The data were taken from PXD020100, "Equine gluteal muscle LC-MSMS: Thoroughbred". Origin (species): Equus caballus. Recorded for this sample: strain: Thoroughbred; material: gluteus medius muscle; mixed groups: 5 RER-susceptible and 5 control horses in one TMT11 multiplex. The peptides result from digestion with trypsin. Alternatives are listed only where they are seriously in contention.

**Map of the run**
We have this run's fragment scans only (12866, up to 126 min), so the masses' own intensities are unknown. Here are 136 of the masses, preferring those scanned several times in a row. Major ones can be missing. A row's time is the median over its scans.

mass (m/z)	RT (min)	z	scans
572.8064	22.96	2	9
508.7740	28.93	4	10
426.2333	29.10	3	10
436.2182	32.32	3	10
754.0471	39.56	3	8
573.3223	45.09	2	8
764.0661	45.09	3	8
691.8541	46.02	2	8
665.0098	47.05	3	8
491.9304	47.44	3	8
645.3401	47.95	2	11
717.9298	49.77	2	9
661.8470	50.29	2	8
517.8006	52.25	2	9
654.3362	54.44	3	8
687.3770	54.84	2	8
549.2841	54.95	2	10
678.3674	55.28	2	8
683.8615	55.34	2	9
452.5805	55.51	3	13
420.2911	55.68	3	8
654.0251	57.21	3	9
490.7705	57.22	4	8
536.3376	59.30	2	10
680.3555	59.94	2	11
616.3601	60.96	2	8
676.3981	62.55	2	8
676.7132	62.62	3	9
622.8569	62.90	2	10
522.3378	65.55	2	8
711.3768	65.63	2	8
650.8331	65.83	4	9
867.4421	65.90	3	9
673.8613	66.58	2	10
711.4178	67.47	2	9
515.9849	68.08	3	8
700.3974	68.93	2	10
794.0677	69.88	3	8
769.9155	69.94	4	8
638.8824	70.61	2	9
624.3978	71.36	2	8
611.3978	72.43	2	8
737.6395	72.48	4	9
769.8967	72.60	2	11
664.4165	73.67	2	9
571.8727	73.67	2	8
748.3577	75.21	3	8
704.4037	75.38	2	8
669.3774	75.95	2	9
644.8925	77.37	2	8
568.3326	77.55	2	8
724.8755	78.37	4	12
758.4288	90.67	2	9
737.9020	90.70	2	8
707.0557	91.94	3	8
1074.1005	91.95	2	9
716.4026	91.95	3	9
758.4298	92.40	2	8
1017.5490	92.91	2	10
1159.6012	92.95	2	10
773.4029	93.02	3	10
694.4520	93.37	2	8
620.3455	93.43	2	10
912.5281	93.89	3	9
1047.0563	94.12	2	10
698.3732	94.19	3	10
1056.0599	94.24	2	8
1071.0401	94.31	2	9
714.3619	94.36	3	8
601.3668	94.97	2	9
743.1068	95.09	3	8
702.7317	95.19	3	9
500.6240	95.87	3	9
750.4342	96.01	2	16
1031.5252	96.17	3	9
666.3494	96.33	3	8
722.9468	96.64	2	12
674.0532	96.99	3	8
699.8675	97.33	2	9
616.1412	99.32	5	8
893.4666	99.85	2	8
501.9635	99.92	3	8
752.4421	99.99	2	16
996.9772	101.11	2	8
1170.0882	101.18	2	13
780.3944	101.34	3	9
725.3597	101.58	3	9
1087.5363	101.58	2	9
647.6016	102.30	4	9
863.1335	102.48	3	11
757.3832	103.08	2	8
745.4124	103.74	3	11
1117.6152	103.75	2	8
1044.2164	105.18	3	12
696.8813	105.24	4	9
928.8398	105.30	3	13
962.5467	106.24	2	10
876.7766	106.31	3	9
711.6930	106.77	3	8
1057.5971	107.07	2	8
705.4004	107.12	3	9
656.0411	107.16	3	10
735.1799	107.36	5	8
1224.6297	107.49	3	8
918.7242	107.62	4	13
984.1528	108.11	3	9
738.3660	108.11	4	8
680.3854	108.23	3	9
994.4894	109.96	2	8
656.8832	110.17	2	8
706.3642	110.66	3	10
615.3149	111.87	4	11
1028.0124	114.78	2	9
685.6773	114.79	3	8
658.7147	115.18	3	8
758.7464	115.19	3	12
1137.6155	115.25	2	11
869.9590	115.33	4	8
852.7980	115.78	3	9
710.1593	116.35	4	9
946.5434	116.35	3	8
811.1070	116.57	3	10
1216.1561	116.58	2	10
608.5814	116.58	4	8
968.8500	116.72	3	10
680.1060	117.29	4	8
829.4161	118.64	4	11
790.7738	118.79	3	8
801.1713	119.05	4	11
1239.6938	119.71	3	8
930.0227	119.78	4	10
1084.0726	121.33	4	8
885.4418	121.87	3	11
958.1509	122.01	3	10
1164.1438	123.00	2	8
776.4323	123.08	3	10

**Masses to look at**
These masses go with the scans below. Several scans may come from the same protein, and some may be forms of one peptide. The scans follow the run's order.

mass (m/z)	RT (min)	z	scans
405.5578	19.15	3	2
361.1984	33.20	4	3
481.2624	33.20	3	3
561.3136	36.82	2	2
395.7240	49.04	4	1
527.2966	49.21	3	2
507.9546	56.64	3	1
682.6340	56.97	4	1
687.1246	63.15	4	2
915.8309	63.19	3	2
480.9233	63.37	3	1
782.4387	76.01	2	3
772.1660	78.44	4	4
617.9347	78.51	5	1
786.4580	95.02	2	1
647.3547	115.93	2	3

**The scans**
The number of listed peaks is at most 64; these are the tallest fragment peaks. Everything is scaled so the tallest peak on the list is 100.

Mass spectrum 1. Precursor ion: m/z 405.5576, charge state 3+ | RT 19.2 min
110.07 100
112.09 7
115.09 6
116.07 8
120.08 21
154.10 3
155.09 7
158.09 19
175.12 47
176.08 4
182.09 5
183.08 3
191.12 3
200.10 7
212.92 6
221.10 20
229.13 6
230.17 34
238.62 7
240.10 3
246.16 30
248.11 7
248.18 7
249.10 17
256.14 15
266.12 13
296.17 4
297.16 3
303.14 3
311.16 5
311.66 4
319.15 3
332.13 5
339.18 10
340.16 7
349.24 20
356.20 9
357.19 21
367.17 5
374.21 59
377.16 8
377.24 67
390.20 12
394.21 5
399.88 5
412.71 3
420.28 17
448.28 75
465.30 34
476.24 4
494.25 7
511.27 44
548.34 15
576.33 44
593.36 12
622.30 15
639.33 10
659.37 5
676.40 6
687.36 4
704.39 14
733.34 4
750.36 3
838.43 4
Annotation: 175.12 is y1 | 246.16 is y2 | 374.21 is y3 | 511.27 is y4 | 256.14 is y4^2 | 639.33 is y5 | 838.43 is y7 | 377.24 is b1 | 448.28 is b2 | 576.33 is b3 | 704.39 is b4 | 158.09 is y1-17 | 229.13 is y2-17 | 356.20 is y3-18 | 357.19 is y3-17 | 494.25 is y4-17 | 622.30 is y5-17 | 311.66 is y5-17^2 | 750.36 is y6-17 | 687.36 is b4-17 | 412.71 is b5-17^2 | 349.24 is a1 | 420.28 is a2 | 548.34 is a3 | 676.40 is a4 | 399.88 is precursor-17^3 | 200.10 is int(AQ) | 266.12 is int(QH) | 110.07 is immonium H | 112.09 is immonium R-17 | 120.08 is immonium F | 230.17 is tag ion
Potential peptides:
1. (tmt)-FAQQHQAR (0.99)
Source protein: NADH dehydrogenase [ubiquinone] flavoprotein 1, mitochondrial (NDUFV1, A0A9L0R3F8)

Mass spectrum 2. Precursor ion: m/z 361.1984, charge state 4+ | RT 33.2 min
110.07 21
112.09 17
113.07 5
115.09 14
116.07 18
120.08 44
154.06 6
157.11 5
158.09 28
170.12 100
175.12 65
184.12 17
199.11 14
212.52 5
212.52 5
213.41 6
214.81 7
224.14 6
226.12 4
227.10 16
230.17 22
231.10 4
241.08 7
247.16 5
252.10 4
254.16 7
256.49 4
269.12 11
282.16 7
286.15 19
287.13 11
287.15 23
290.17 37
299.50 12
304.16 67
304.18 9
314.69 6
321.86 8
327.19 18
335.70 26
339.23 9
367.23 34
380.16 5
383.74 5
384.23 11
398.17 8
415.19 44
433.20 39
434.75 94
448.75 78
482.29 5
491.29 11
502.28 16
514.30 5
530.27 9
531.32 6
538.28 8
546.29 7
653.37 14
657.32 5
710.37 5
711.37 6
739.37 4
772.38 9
Annotation: 175.12 is y1 | 304.16 is y2 | 433.20 is y3 | 546.29 is y4 | 772.38 is y6 | 538.28 is y8^2 | 367.23 is b1 | 184.12 is b1^2 | 514.30 is b2 | 335.70 is b3^2 | 224.14 is b3^3 | 384.23 is b4^2 | 256.49 is b4^3 | 448.75 is b5^2 | 299.50 is b5^3 | 157.11 is y1-18 | 158.09 is y1-17 | 286.15 is y2-18 | 287.13 is y2-17 | 415.19 is y3-18 | 657.32 is y5-18 | 653.37 is b3-17 | 327.19 is b3-17^2 | 339.23 is a1 | 199.11 is int(PE-28) | 227.10 is int(PE) | 254.16 is int(RP) | 304.18 is int(FR) | 530.27 is int(FRPE) | 110.07 is immonium H | 112.09 is immonium R-17 | 120.08 is immonium F | 230.17 is tag ion
Potential peptides:
1. (tmt)-HFRPELEER (0.99)
Source protein: NADH dehydrogenase [ubiquinone] flavoprotein 1, mitochondrial (NDUFV1, A0A9L0R3F8)

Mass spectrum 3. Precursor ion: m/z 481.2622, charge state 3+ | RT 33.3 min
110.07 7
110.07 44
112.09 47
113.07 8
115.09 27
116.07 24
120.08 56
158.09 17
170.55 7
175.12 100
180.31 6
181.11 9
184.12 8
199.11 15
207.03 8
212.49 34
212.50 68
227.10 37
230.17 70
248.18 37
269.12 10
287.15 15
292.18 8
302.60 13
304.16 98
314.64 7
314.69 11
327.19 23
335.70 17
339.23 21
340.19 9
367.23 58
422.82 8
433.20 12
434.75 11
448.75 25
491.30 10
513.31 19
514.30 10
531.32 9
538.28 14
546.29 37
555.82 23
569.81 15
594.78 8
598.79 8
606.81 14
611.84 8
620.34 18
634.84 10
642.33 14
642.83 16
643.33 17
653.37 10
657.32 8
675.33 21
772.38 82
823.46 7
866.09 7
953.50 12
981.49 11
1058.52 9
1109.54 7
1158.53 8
Same neutral mass as scan 2, at another charge and at about the same time. Shared peaks include that scan's b3^2, b5^2, y1, y2, y3, y4, y6 and y8^2.
Annotation: 175.12 is y1 | 304.16 is y2 | 433.20 is y3 | 546.29 is y4 | 675.33 is y5 | 772.38 is y6 | 538.28 is y8^2 | 367.23 is b1 | 184.12 is b1^2 | 514.30 is b2 | 335.70 is b3^2 | 448.75 is b5^2 | 569.81 is b7^2 | 158.09 is y1-17 | 657.32 is y5-18 | 1058.52 is y8-17 | 653.37 is b3-17 | 327.19 is b3-17^2 | 339.23 is a1 | 199.11 is int(PE-28) | 227.10 is int(PE) | 340.19 is int(PEL) | 110.07 is immonium H | 112.09 is immonium R-17 | 120.08 is immonium F | 230.17 is tag ion
Potential peptides:
1. (tmt)-HFRPELEER (0.99)
Source protein: NADH dehydrogenase [ubiquinone] flavoprotein 1, mitochondrial (NDUFV1, A0A9L0R3F8)

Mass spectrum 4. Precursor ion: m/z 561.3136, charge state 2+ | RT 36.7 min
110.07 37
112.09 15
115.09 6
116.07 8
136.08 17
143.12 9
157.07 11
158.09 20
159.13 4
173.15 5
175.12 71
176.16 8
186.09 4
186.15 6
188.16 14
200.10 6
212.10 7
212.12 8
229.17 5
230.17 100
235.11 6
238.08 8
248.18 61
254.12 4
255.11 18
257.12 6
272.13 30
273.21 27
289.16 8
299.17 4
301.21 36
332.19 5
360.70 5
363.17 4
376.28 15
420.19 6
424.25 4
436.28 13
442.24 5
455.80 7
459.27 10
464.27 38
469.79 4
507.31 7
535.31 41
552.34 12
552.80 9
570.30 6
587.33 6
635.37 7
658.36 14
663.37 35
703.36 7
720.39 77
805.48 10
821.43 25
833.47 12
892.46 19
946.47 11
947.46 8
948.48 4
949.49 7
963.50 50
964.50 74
Annotation: 175.12 is y1 | 289.16 is y2 | 459.27 is y4 | 587.33 is y5 | 658.36 is y6 | 821.43 is y7 | 301.21 is b1 | 464.27 is b2 | 535.31 is b3 | 663.37 is b4 | 720.39 is b5 | 833.47 is b6 | 158.09 is y1-17 | 272.13 is y2-17 | 442.24 is y4-17 | 570.30 is y5-17 | 703.36 is b5-17 | 273.21 is a1 | 436.28 is a2 | 507.31 is a3 | 635.37 is a4 | 805.48 is a6 | 552.80 is precursor-17^2 | 186.09 is int(QG) | 200.10 is int(AQ) | 235.11 is int(YA) | 257.12 is int(AQG) | 299.17 is int(QGI) | 363.17 is int(YAQ) | 420.19 is int(YAQG) | 112.09 is immonium R-17 | 136.08 is immonium Y | 230.17 is tag ion
Potential peptides:
1. (tmt)-AYAQGINR (0.99)
Source protein: Citrate synthase (CS, F6XMS1)

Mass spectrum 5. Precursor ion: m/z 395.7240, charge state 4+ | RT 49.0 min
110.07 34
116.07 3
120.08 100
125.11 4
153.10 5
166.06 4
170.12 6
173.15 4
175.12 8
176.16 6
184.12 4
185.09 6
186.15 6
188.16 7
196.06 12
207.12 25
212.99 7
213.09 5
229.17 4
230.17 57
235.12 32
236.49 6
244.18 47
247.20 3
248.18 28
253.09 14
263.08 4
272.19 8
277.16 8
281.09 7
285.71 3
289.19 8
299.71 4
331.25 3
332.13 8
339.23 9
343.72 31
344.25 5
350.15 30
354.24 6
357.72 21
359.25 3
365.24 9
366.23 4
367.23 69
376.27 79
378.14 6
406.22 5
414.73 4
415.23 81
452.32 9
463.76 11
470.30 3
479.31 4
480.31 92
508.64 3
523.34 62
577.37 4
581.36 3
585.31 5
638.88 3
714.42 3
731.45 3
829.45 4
Annotation: 376.27 is y1 | 523.34 is y2 | 367.23 is b1 | 184.12 is b1^2 | 480.31 is b2 | 577.37 is b3 | 289.19 is b3^2 | 714.42 is b4 | 357.72 is b4^2 | 829.45 is b5 | 415.23 is b5^2 | 277.16 is b5^3 | 463.76 is b6^2 | 359.25 is y1-17 | 406.22 is b5-18^2 | 339.23 is a1 | 452.32 is a2 | 185.09 is int(DP-28) | 207.12 is int(PH-28) | 213.09 is int(DP) | 235.12 is int(PH) | 253.09 is int(HD) | 350.15 is int(PHD) | 110.07 is immonium H | 120.08 is immonium F | 230.17 is tag ion
Potential peptides:
1. (tmt)-HLPHDPMFK(tmt) (0.99)
Source protein: Citrate synthase (CS, F6XMS1)

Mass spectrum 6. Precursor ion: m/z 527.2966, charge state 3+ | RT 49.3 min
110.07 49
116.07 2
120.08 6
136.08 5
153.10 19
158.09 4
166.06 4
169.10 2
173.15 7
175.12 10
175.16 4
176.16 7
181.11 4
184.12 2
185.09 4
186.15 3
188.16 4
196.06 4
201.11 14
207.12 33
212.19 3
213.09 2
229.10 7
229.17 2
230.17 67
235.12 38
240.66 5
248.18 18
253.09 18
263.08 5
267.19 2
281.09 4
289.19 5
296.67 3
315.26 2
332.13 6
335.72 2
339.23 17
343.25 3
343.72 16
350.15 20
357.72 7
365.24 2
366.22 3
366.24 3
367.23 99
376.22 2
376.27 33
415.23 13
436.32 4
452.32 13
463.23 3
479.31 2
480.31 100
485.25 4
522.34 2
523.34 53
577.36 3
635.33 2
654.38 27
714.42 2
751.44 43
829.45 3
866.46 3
The same neutral mass as scan 5, in a different charge state and at about the same time. Recurring here: scan 5's b3, b3^2, b4, b4^2, b5, b5^2, y1 and y2.
Annotation: 376.27 is y1 | 523.34 is y2 | 654.38 is y3 | 751.44 is y4 | 376.22 is y4^2 | 866.46 is y5 | 367.23 is b1 | 184.12 is b1^2 | 480.31 is b2 | 240.66 is b2^2 | 577.36 is b3 | 289.19 is b3^2 | 714.42 is b4 | 357.72 is b4^2 | 829.45 is b5 | 415.23 is b5^2 | 339.23 is a1 | 452.32 is a2 | 185.09 is int(DP-28) | 201.11 is int(PM-28) | 207.12 is int(PH-28) | 213.09 is int(DP) | 229.10 is int(PM) | 235.12 is int(PH) | 253.09 is int(HD) | 350.15 is int(PHD) | 463.23 is int(LPHD) | 110.07 is immonium H | 120.08 is immonium F | 230.17 is tag ion
Potential peptides:
1. (tmt)-HLPHDPMFK(tmt) (0.99)
Source protein: Citrate synthase (CS, F6XMS1)

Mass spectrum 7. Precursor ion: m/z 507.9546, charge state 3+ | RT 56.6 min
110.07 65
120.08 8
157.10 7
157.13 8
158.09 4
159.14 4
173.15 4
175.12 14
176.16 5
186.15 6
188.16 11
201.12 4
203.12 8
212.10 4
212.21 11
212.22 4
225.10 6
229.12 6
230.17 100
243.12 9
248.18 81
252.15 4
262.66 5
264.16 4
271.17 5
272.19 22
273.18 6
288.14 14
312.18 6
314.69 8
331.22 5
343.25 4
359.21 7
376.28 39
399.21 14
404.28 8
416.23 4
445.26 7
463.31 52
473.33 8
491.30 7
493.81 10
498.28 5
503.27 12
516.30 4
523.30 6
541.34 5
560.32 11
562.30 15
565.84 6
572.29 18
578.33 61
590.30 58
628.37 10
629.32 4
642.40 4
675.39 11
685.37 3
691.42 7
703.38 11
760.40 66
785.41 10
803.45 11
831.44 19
Annotation: 376.28 is y1 | 463.31 is y2 | 578.33 is y3 | 691.42 is y4 | 359.21 is b1 | 416.23 is b2 | 503.27 is b3 | 590.30 is b4 | 703.38 is b5 | 760.40 is b6 | 831.44 is b7 | 560.32 is y3-18 | 572.29 is b4-18 | 685.37 is b5-18 | 331.22 is a1 | 562.30 is a4 | 675.39 is a5 | 803.45 is a7 | 230.17 is tag ion
Potential peptides:
1. (tmt)-EGSSIGAIDSK(tmt) (0.99)
Source protein: Citrate synthase (CS, F6XMS1)

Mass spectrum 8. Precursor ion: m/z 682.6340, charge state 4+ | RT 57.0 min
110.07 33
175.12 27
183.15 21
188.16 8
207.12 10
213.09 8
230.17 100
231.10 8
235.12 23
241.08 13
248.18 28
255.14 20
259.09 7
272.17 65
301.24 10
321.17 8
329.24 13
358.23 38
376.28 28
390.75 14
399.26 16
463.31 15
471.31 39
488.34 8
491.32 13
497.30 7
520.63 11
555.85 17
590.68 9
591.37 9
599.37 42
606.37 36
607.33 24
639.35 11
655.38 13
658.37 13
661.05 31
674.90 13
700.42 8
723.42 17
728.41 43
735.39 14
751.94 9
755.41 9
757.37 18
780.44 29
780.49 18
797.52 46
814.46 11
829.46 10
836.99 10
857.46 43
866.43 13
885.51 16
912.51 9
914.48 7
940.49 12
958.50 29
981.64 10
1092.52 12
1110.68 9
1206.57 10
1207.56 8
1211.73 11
Annotation: 376.28 is y1 | 797.52 is y5 | 399.26 is y5^2 | 981.64 is y7 | 491.32 is y7^2 | 1110.68 is y8 | 555.85 is y8^2 | 1211.73 is y9 | 606.37 is y9^2 | 674.90 is y10^2 | 723.42 is y11^2 | 751.94 is y12^2 | 780.44 is y13^2 | 520.63 is y13^3 | 836.99 is y14^2 | 885.51 is y15^2 | 590.68 is y15^3 | 358.23 is b1 | 471.31 is b2 | 599.37 is b3 | 728.41 is b4 | 857.46 is b5 | 958.50 is b6 | 780.49 is y5-17 | 390.75 is y5-17^2 | 940.49 is b6-18 | 700.42 is a4 | 829.46 is a5 | 207.12 is int(PH-28) | 213.09 is int(ET-18) | 231.10 is int(ET) | 235.12 is int(PH) | 241.08 is int(EE-18) | 259.09 is int(EE) | 110.07 is immonium H | 230.17 is tag ion
Potential peptides:
1. (tmt)-QLQEETPLGGPHTEALPPARK(tmt) (0.99)
Source protein: NADH dehydrogenase [ubiquinone] 1 beta subcomplex subunit 9 (NDUFB9, F7CIH7)

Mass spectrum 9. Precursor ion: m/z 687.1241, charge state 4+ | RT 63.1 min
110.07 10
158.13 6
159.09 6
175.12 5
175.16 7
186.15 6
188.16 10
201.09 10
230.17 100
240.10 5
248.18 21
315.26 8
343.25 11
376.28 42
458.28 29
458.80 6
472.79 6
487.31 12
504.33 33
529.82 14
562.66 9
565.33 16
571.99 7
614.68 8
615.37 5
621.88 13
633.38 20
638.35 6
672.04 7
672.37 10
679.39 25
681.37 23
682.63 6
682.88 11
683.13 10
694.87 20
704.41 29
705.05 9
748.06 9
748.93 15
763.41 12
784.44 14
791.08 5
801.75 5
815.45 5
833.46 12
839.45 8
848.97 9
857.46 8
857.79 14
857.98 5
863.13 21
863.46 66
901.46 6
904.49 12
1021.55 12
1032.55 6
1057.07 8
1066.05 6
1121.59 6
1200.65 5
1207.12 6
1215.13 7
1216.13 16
Annotation: 376.28 is y1 | 504.33 is y2 | 633.38 is y3 | 704.41 is y4 | 833.46 is y5 | 904.49 is y6 | 1032.55 is y7 | 694.87 is y10^2 | 901.46 is y14^2 | 763.41 is y16^3 | 801.75 is y17^3 | 343.25 is b1 | 458.28 is b2 | 472.79 is b4^2 | 529.82 is b5^2 | 565.33 is b6^2 | 621.88 is b7^2 | 679.39 is b8^2 | 571.99 is b11^3 | 614.68 is b12^3 | 638.35 is b13^3 | 1021.55 is b14^2 | 681.37 is b14^3 | 1057.07 is b15^2 | 705.05 is b15^3 | 1121.59 is b16^2 | 748.06 is b16^3 | 487.31 is y2-17 | 815.45 is y5-18 | 748.93 is b9-17^2 | 784.44 is b10-17^2 | 848.97 is b11-17^2 | 315.26 is a1 | 682.63 is precursor-18^4 | 682.88 is precursor-17^4 | 201.09 is int(AE) | 230.17 is tag ion | 683.13 is precursor-17^4 iso1
Potential peptides:
1. (tmt)-LDK(tmt)ENALDRAEQAEAEQK(tmt) (0.99)
Source protein: Nucleoporin 210 like (TPM3, A0A5F5PGV6)

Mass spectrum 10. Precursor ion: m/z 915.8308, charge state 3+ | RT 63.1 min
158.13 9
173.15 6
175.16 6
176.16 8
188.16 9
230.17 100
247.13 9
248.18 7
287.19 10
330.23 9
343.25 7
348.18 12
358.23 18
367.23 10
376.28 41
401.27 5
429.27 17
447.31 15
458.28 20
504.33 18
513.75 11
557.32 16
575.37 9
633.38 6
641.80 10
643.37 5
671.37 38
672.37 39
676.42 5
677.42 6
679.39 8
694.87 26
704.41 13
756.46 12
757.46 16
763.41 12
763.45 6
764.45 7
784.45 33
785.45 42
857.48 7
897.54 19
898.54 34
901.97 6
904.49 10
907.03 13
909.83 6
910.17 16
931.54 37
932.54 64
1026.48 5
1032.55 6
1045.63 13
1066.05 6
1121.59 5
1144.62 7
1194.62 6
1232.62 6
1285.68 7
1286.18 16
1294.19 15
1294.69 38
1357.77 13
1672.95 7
The same neutral mass as scan 9, in a different charge state and at about the same time. The peaks in common include that scan's y1, y2, y3, y4, y6, y7, y10^2 and y16^3.
Annotation: 376.28 is y1 | 504.33 is y2 | 633.38 is y3 | 704.41 is y4 | 904.49 is y6 | 1032.55 is y7 | 1232.62 is y9 | 694.87 is y10^2 | 1144.62 is y16^2 | 763.41 is y16^3 | 343.25 is b1 | 458.28 is b2 | 1357.77 is b8 | 679.39 is b8^2 | 857.48 is b11^2 | 1121.59 is b16^2 | 784.45 is b10-17^2 | 909.83 is precursor-18^3 | 910.17 is precursor-17^3 | 230.17 is tag ion
Potential peptides:
1. (tmt)-LDK(tmt)ENALDRAEQAEAEQK(tmt) (0.99)
Source protein: Nucleoporin 210 like (TPM3, A0A5F5PGV6)
Likely also present: (tmt)-GAAQNIIPASTGAAK(tmt), charge 2, m/z 914.53; its peaks: 358.23 is b2 | 429.27 is b3 | 447.31 is y2 | 557.32 is b4 | 575.37 is y4 | 671.37 is b5 | 676.42 is y5 | 763.45 is y6 | 897.54 is b7 | 931.54 is y8

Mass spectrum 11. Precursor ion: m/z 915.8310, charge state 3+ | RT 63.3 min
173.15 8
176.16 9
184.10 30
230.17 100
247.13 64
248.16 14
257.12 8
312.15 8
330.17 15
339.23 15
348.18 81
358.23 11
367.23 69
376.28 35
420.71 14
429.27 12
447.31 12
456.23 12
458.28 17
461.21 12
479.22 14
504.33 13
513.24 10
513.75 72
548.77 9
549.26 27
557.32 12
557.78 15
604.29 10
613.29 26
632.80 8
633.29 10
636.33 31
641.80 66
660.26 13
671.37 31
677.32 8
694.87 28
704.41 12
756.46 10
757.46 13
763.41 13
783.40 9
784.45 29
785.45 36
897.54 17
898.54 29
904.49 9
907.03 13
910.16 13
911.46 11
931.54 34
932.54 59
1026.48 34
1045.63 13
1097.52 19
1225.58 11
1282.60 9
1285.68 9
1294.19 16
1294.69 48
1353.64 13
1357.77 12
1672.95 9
Same precursor as scan 10 and at about the same time. Shared peaks include that scan's b2, b8, y1, y2, y4, y6, y10^2 and y16^3.
Annotation: 376.28 is y1 | 504.33 is y2 | 704.41 is y4 | 904.49 is y6 | 694.87 is y10^2 | 763.41 is y16^3 | 458.28 is b2 | 1357.77 is b8 | 784.45 is b10-17^2 | 910.16 is precursor-17^3 | 230.17 is tag ion
Potential peptides:
1. (tmt)-LDK(tmt)ENALDRAEQAEAEQK(tmt) (0.90)
Source protein: Nucleoporin 210 like (TPM3, A0A5F5PGV6)
Likely also present: (tmt)-GAAQNIIPASTGAAK(tmt), charge 2, m/z 914.53; its peaks: 358.23 is b2 | 429.27 is b3 | 447.31 is y2 | 557.32 is b4 | 671.37 is b5 | 897.54 is b7 | 931.54 is y8

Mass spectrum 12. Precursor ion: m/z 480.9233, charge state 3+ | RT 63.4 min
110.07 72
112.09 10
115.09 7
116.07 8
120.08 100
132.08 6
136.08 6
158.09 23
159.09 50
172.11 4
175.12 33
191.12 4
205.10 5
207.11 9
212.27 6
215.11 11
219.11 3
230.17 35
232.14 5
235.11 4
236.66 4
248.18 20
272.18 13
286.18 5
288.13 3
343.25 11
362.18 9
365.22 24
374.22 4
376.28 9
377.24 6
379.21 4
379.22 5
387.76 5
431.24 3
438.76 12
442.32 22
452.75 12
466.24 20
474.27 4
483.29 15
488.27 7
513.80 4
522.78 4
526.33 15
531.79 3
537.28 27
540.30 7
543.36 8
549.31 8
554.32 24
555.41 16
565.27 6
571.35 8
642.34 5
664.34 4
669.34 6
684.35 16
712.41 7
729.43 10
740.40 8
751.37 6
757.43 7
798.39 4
Annotation: 175.12 is y1 | 232.14 is y2 | 379.21 is y3 | 466.24 is y4 | 537.28 is y5 | 684.35 is y6 | 571.35 is b4 | 286.18 is b4^2 | 757.43 is b5 | 379.22 is b5^2 | 452.75 is b6^2 | 488.27 is b7^2 | 531.79 is b8^2 | 158.09 is y1-17 | 215.11 is y2-17 | 362.18 is y3-17 | 483.29 is b3-17 | 554.32 is b4-17 | 740.40 is b5-17 | 522.78 is b8-18^2 | 543.36 is a4 | 729.43 is a5 | 191.12 is int(FA-28) | 205.10 is int(FG) | 207.11 is int(SF-28) | 219.11 is int(FA) | 235.11 is int(SF) | 112.09 is immonium R-17 | 120.08 is immonium F | 159.09 is immonium W | 230.17 is tag ion
Potential peptides:
1. (tmt)-RGGAWFASFGR (0.99)
Source protein: NADH dehydrogenase [ubiquinone] flavoprotein 1, mitochondrial (NDUFV1, A0A9L0R3F8)

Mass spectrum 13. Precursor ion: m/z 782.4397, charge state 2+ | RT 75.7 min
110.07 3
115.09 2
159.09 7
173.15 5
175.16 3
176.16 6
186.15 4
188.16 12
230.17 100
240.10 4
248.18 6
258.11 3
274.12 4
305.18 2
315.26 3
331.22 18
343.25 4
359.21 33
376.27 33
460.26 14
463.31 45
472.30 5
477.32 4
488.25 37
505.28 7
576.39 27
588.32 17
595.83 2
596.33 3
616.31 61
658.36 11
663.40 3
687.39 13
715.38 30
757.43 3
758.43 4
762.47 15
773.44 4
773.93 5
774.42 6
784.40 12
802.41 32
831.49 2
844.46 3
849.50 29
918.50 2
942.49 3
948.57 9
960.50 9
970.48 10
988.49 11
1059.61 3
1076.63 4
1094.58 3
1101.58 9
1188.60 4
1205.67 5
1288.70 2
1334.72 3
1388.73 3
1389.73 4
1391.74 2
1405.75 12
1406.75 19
Annotation: 376.27 is y1 | 463.31 is y2 | 576.39 is y3 | 762.47 is y4 | 849.50 is y5 | 948.57 is y6 | 1076.63 is y7 | 1205.67 is y8 | 359.21 is b1 | 488.25 is b2 | 616.31 is b3 | 715.38 is b4 | 802.41 is b5 | 988.49 is b6 | 1101.58 is b7 | 1188.60 is b8 | 831.49 is y5-18 | 1059.61 is y7-17 | 784.40 is b5-18 | 970.48 is b6-18 | 331.22 is a1 | 460.26 is a2 | 588.32 is a3 | 687.39 is a4 | 774.42 is a5 | 960.50 is a6 | 773.44 is precursor-18^2 | 773.93 is precursor-17^2 | 240.10 is int(EQ-18) | 258.11 is int(EQ) | 274.12 is int(SW) | 159.09 is immonium W | 230.17 is tag ion
Potential peptides:
1. (tmt)-EEQVSWLSK(tmt) (0.99)
Source protein: Citrate synthase (CS, F6XMS1)
Likely also present: (tmt)-LEADVSGRPPPTMTWTK(tmt), charge 3, m/z 782.09; its peaks: 472.30 is b2 | 477.32 is y2 | 658.36 is b4 | 663.40 is y3 | 757.43 is b5 | 844.46 is b6

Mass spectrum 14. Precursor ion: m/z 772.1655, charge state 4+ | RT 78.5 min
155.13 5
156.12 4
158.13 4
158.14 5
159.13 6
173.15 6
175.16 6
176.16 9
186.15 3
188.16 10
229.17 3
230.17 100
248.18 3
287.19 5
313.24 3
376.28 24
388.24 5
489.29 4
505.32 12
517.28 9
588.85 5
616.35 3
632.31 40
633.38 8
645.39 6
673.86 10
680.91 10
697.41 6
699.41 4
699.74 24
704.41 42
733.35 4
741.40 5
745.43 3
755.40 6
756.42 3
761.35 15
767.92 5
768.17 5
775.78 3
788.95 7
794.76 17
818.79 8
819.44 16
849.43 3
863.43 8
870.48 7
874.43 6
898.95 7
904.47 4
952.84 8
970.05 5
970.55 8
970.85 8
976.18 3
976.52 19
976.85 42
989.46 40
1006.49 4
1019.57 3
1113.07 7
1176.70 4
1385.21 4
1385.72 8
Annotation: 376.28 is y1 | 505.32 is y2 | 633.38 is y3 | 704.41 is y4 | 819.44 is y5 | 1176.70 is y6 | 588.85 is y6^2 | 645.39 is y7^2 | 680.91 is y8^2 | 745.43 is y9^2 | 788.95 is y10^2 | 870.48 is y11^2 | 699.74 is y12^3 | 775.78 is y14^3 | 818.79 is y15^3 | 287.19 is b1 | 388.24 is b2 | 517.28 is b3 | 632.31 is b4 | 761.35 is b5 | 874.43 is b6 | 989.46 is b7 | 673.86 is b8^2 | 755.40 is b9^2 | 863.43 is b11^2 | 898.95 is b12^2 | 756.42 is b14^3 | 794.76 is b15^3 | 616.35 is y3-17 | 489.29 is a3 | 733.35 is a5 | 767.92 is precursor-17^4 | 230.17 is tag ion | 768.17 is precursor-17^4 iso1
Potential peptides:
1. (tmt)-GTEDELDK(tmt)YSEALK(tmt)DAQEK(tmt) (0.99)
Source protein: Nucleoporin 210 like (TPM3, A0A5F5PGV6)

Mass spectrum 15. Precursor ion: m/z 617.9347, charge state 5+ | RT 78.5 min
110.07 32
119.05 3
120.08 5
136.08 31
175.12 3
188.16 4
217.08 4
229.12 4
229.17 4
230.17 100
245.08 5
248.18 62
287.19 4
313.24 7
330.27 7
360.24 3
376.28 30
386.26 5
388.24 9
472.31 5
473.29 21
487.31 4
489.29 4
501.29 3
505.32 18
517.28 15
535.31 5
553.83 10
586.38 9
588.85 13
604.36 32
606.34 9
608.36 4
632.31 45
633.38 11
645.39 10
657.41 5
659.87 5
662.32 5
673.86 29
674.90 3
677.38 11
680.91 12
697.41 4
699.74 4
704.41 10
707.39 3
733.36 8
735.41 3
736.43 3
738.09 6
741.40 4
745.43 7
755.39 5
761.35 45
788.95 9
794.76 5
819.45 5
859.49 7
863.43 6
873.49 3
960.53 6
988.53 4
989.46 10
The same neutral mass as scan 14, in a different charge state and at about the same time. Shared peaks include scan 14's y3, y4, y6^2, y7^2, y8^2, y9^2, y10^2 and y12^3.
Annotation: 376.28 is y1 | 505.32 is y2 | 633.38 is y3 | 704.41 is y4 | 588.85 is y6^2 | 645.39 is y7^2 | 680.91 is y8^2 | 745.43 is y9^2 | 788.95 is y10^2 | 699.74 is y12^3 | 738.09 is y13^3 | 287.19 is b1 | 388.24 is b2 | 517.28 is b3 | 632.31 is b4 | 761.35 is b5 | 989.46 is b7 | 673.86 is b8^2 | 755.39 is b9^2 | 863.43 is b11^2 | 794.76 is b15^3 | 487.31 is y2-18 | 736.43 is y9-18^2 | 360.24 is a2 | 489.29 is a3 | 733.36 is a5 | 217.08 is int(SE) | 229.12 is int(LD) | 245.08 is int(ED) | 473.29 is int(DK(tmt)) | 586.38 is int(LDK(tmt)) | 608.36 is int(K(tmt)YS) | 657.41 is int(ALK(tmt)D) | 136.08 is immonium Y | 230.17 is tag ion
Potential peptides:
1. (tmt)-GTEDELDK(tmt)YSEALK(tmt)DAQEK(tmt) (0.99)
Source protein: Nucleoporin 210 like (TPM3, A0A5F5PGV6)

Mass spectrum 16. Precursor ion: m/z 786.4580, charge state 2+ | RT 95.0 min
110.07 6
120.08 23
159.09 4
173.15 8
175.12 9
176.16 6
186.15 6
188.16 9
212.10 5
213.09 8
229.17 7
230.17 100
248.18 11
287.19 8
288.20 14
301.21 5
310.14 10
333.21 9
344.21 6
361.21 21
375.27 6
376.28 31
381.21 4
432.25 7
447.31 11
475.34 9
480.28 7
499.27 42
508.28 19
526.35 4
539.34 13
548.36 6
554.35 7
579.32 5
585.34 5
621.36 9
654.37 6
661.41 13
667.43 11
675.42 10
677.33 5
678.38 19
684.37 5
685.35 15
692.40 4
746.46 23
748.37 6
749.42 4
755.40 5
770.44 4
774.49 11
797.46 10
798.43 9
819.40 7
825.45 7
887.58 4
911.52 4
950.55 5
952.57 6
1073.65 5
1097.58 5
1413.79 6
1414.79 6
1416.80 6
Annotation: 376.28 is y1 | 475.34 is y2 | 661.41 is y4 | 774.49 is y5 | 887.58 is y6 | 1073.65 is y7 | 287.19 is b1 | 499.27 is b3 | 685.35 is b4 | 798.43 is b5 | 911.52 is b6 | 1097.58 is b8 | 770.44 is a5 | 159.09 is immonium W | 230.17 is tag ion
Potential peptides:
1. (tmt)-GPDWILGEVK(tmt) (0.99)
Source protein: NADH dehydrogenase [ubiquinone] flavoprotein 1, mitochondrial (NDUFV1, A0A9L0R3F8)

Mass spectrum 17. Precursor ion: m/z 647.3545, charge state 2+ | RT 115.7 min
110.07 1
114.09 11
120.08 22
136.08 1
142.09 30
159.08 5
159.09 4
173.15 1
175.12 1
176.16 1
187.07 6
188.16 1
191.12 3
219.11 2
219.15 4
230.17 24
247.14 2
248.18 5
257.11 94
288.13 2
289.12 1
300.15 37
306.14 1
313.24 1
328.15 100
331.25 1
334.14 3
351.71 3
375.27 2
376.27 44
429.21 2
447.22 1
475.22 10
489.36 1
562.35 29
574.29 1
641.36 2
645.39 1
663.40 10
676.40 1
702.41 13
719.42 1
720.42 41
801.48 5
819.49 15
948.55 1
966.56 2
Annotation: 376.27 is y1 | 562.35 is y2 | 663.40 is y3 | 720.42 is y4 | 819.49 is y5 | 966.56 is y6 | 142.09 is b1 | 257.11 is b2 | 328.15 is b3 | 475.22 is b4 | 574.29 is b5 | 645.39 is y3-18 | 702.41 is y4-18 | 351.71 is y4-18^2 | 801.48 is y5-18 | 948.55 is y6-18 | 114.09 is a1 | 300.15 is a3 | 447.22 is a4 | 159.08 is int(GT) | 187.07 is int(DA) | 191.12 is int(AF-28) | 219.11 is int(AF) | 219.15 is int(FV-28) | 247.14 is int(FV) | 288.13 is int(TW) | 334.14 is int(DAF) | 120.08 is immonium F | 159.09 is immonium W | 230.17 is tag ion
Potential peptides:
1. (ac)-VDAFVGTWK(tmt) (0.99)
Source protein: Fatty acid binding protein 3 (FABP3, F6Q6W4)

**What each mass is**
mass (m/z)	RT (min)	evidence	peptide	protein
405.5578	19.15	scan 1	(tmt)-FAQQHQAR	NDUFV1
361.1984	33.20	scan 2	(tmt)-HFRPELEER	NDUFV1
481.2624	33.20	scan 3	(tmt)-HFRPELEER	NDUFV1
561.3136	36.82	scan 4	(tmt)-AYAQGINR	Citrate synthase (F6XMS1)
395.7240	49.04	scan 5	(tmt)-HLPHDPMFK(tmt)	Citrate synthase (F6XMS1)
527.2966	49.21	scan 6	(tmt)-HLPHDPMFK(tmt)	Citrate synthase (F6XMS1)
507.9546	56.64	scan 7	(tmt)-EGSSIGAIDSK(tmt)	Citrate synthase (F6XMS1)
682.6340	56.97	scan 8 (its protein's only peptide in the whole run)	(tmt)-QLQEETPLGGPHTEALPPARK(tmt)	NDUFB9 (rests on one peptide)
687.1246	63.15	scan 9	(tmt)-LDK(tmt)ENALDRAEQAEAEQK(tmt)	TPM3
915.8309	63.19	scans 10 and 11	(tmt)-LDK(tmt)ENALDRAEQAEAEQK(tmt)	TPM3
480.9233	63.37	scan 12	(tmt)-RGGAWFASFGR	NDUFV1
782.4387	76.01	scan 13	(tmt)-EEQVSWLSK(tmt)	Citrate synthase (F6XMS1)
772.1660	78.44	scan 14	(tmt)-GTEDELDK(tmt)YSEALK(tmt)DAQEK(tmt)	TPM3
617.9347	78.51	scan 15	(tmt)-GTEDELDK(tmt)YSEALK(tmt)DAQEK(tmt)	TPM3
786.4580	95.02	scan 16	(tmt)-GPDWILGEVK(tmt)	NDUFV1
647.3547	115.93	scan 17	(ac)-VDAFVGTWK(tmt)	FABP3

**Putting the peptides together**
- Scans 1, 2, 3, 12 and 16: 4 peptides of NADH dehydrogenase [ubiquinone] flavoprotein 1, mitochondrial (NDUFV1, A0A9L0R3F8). These scans cover residues 72-81, 257-267, 441-449 and 453-460 of its 538 residues.
- Scans 4, 5, 6, 7 and 13: 4 peptides of Citrate synthase (CS, F6XMS1). These scans cover residues 131-139, 184-191, 223-233 and 367-375 of its 436 residues.
- Scans 9, 10, 11, 14 and 15: 2 peptides of Nucleoporin 210 like (TPM3, A0A5F5PGV6). These scans cover residues 14-31 and 53-71 of its 285 residues.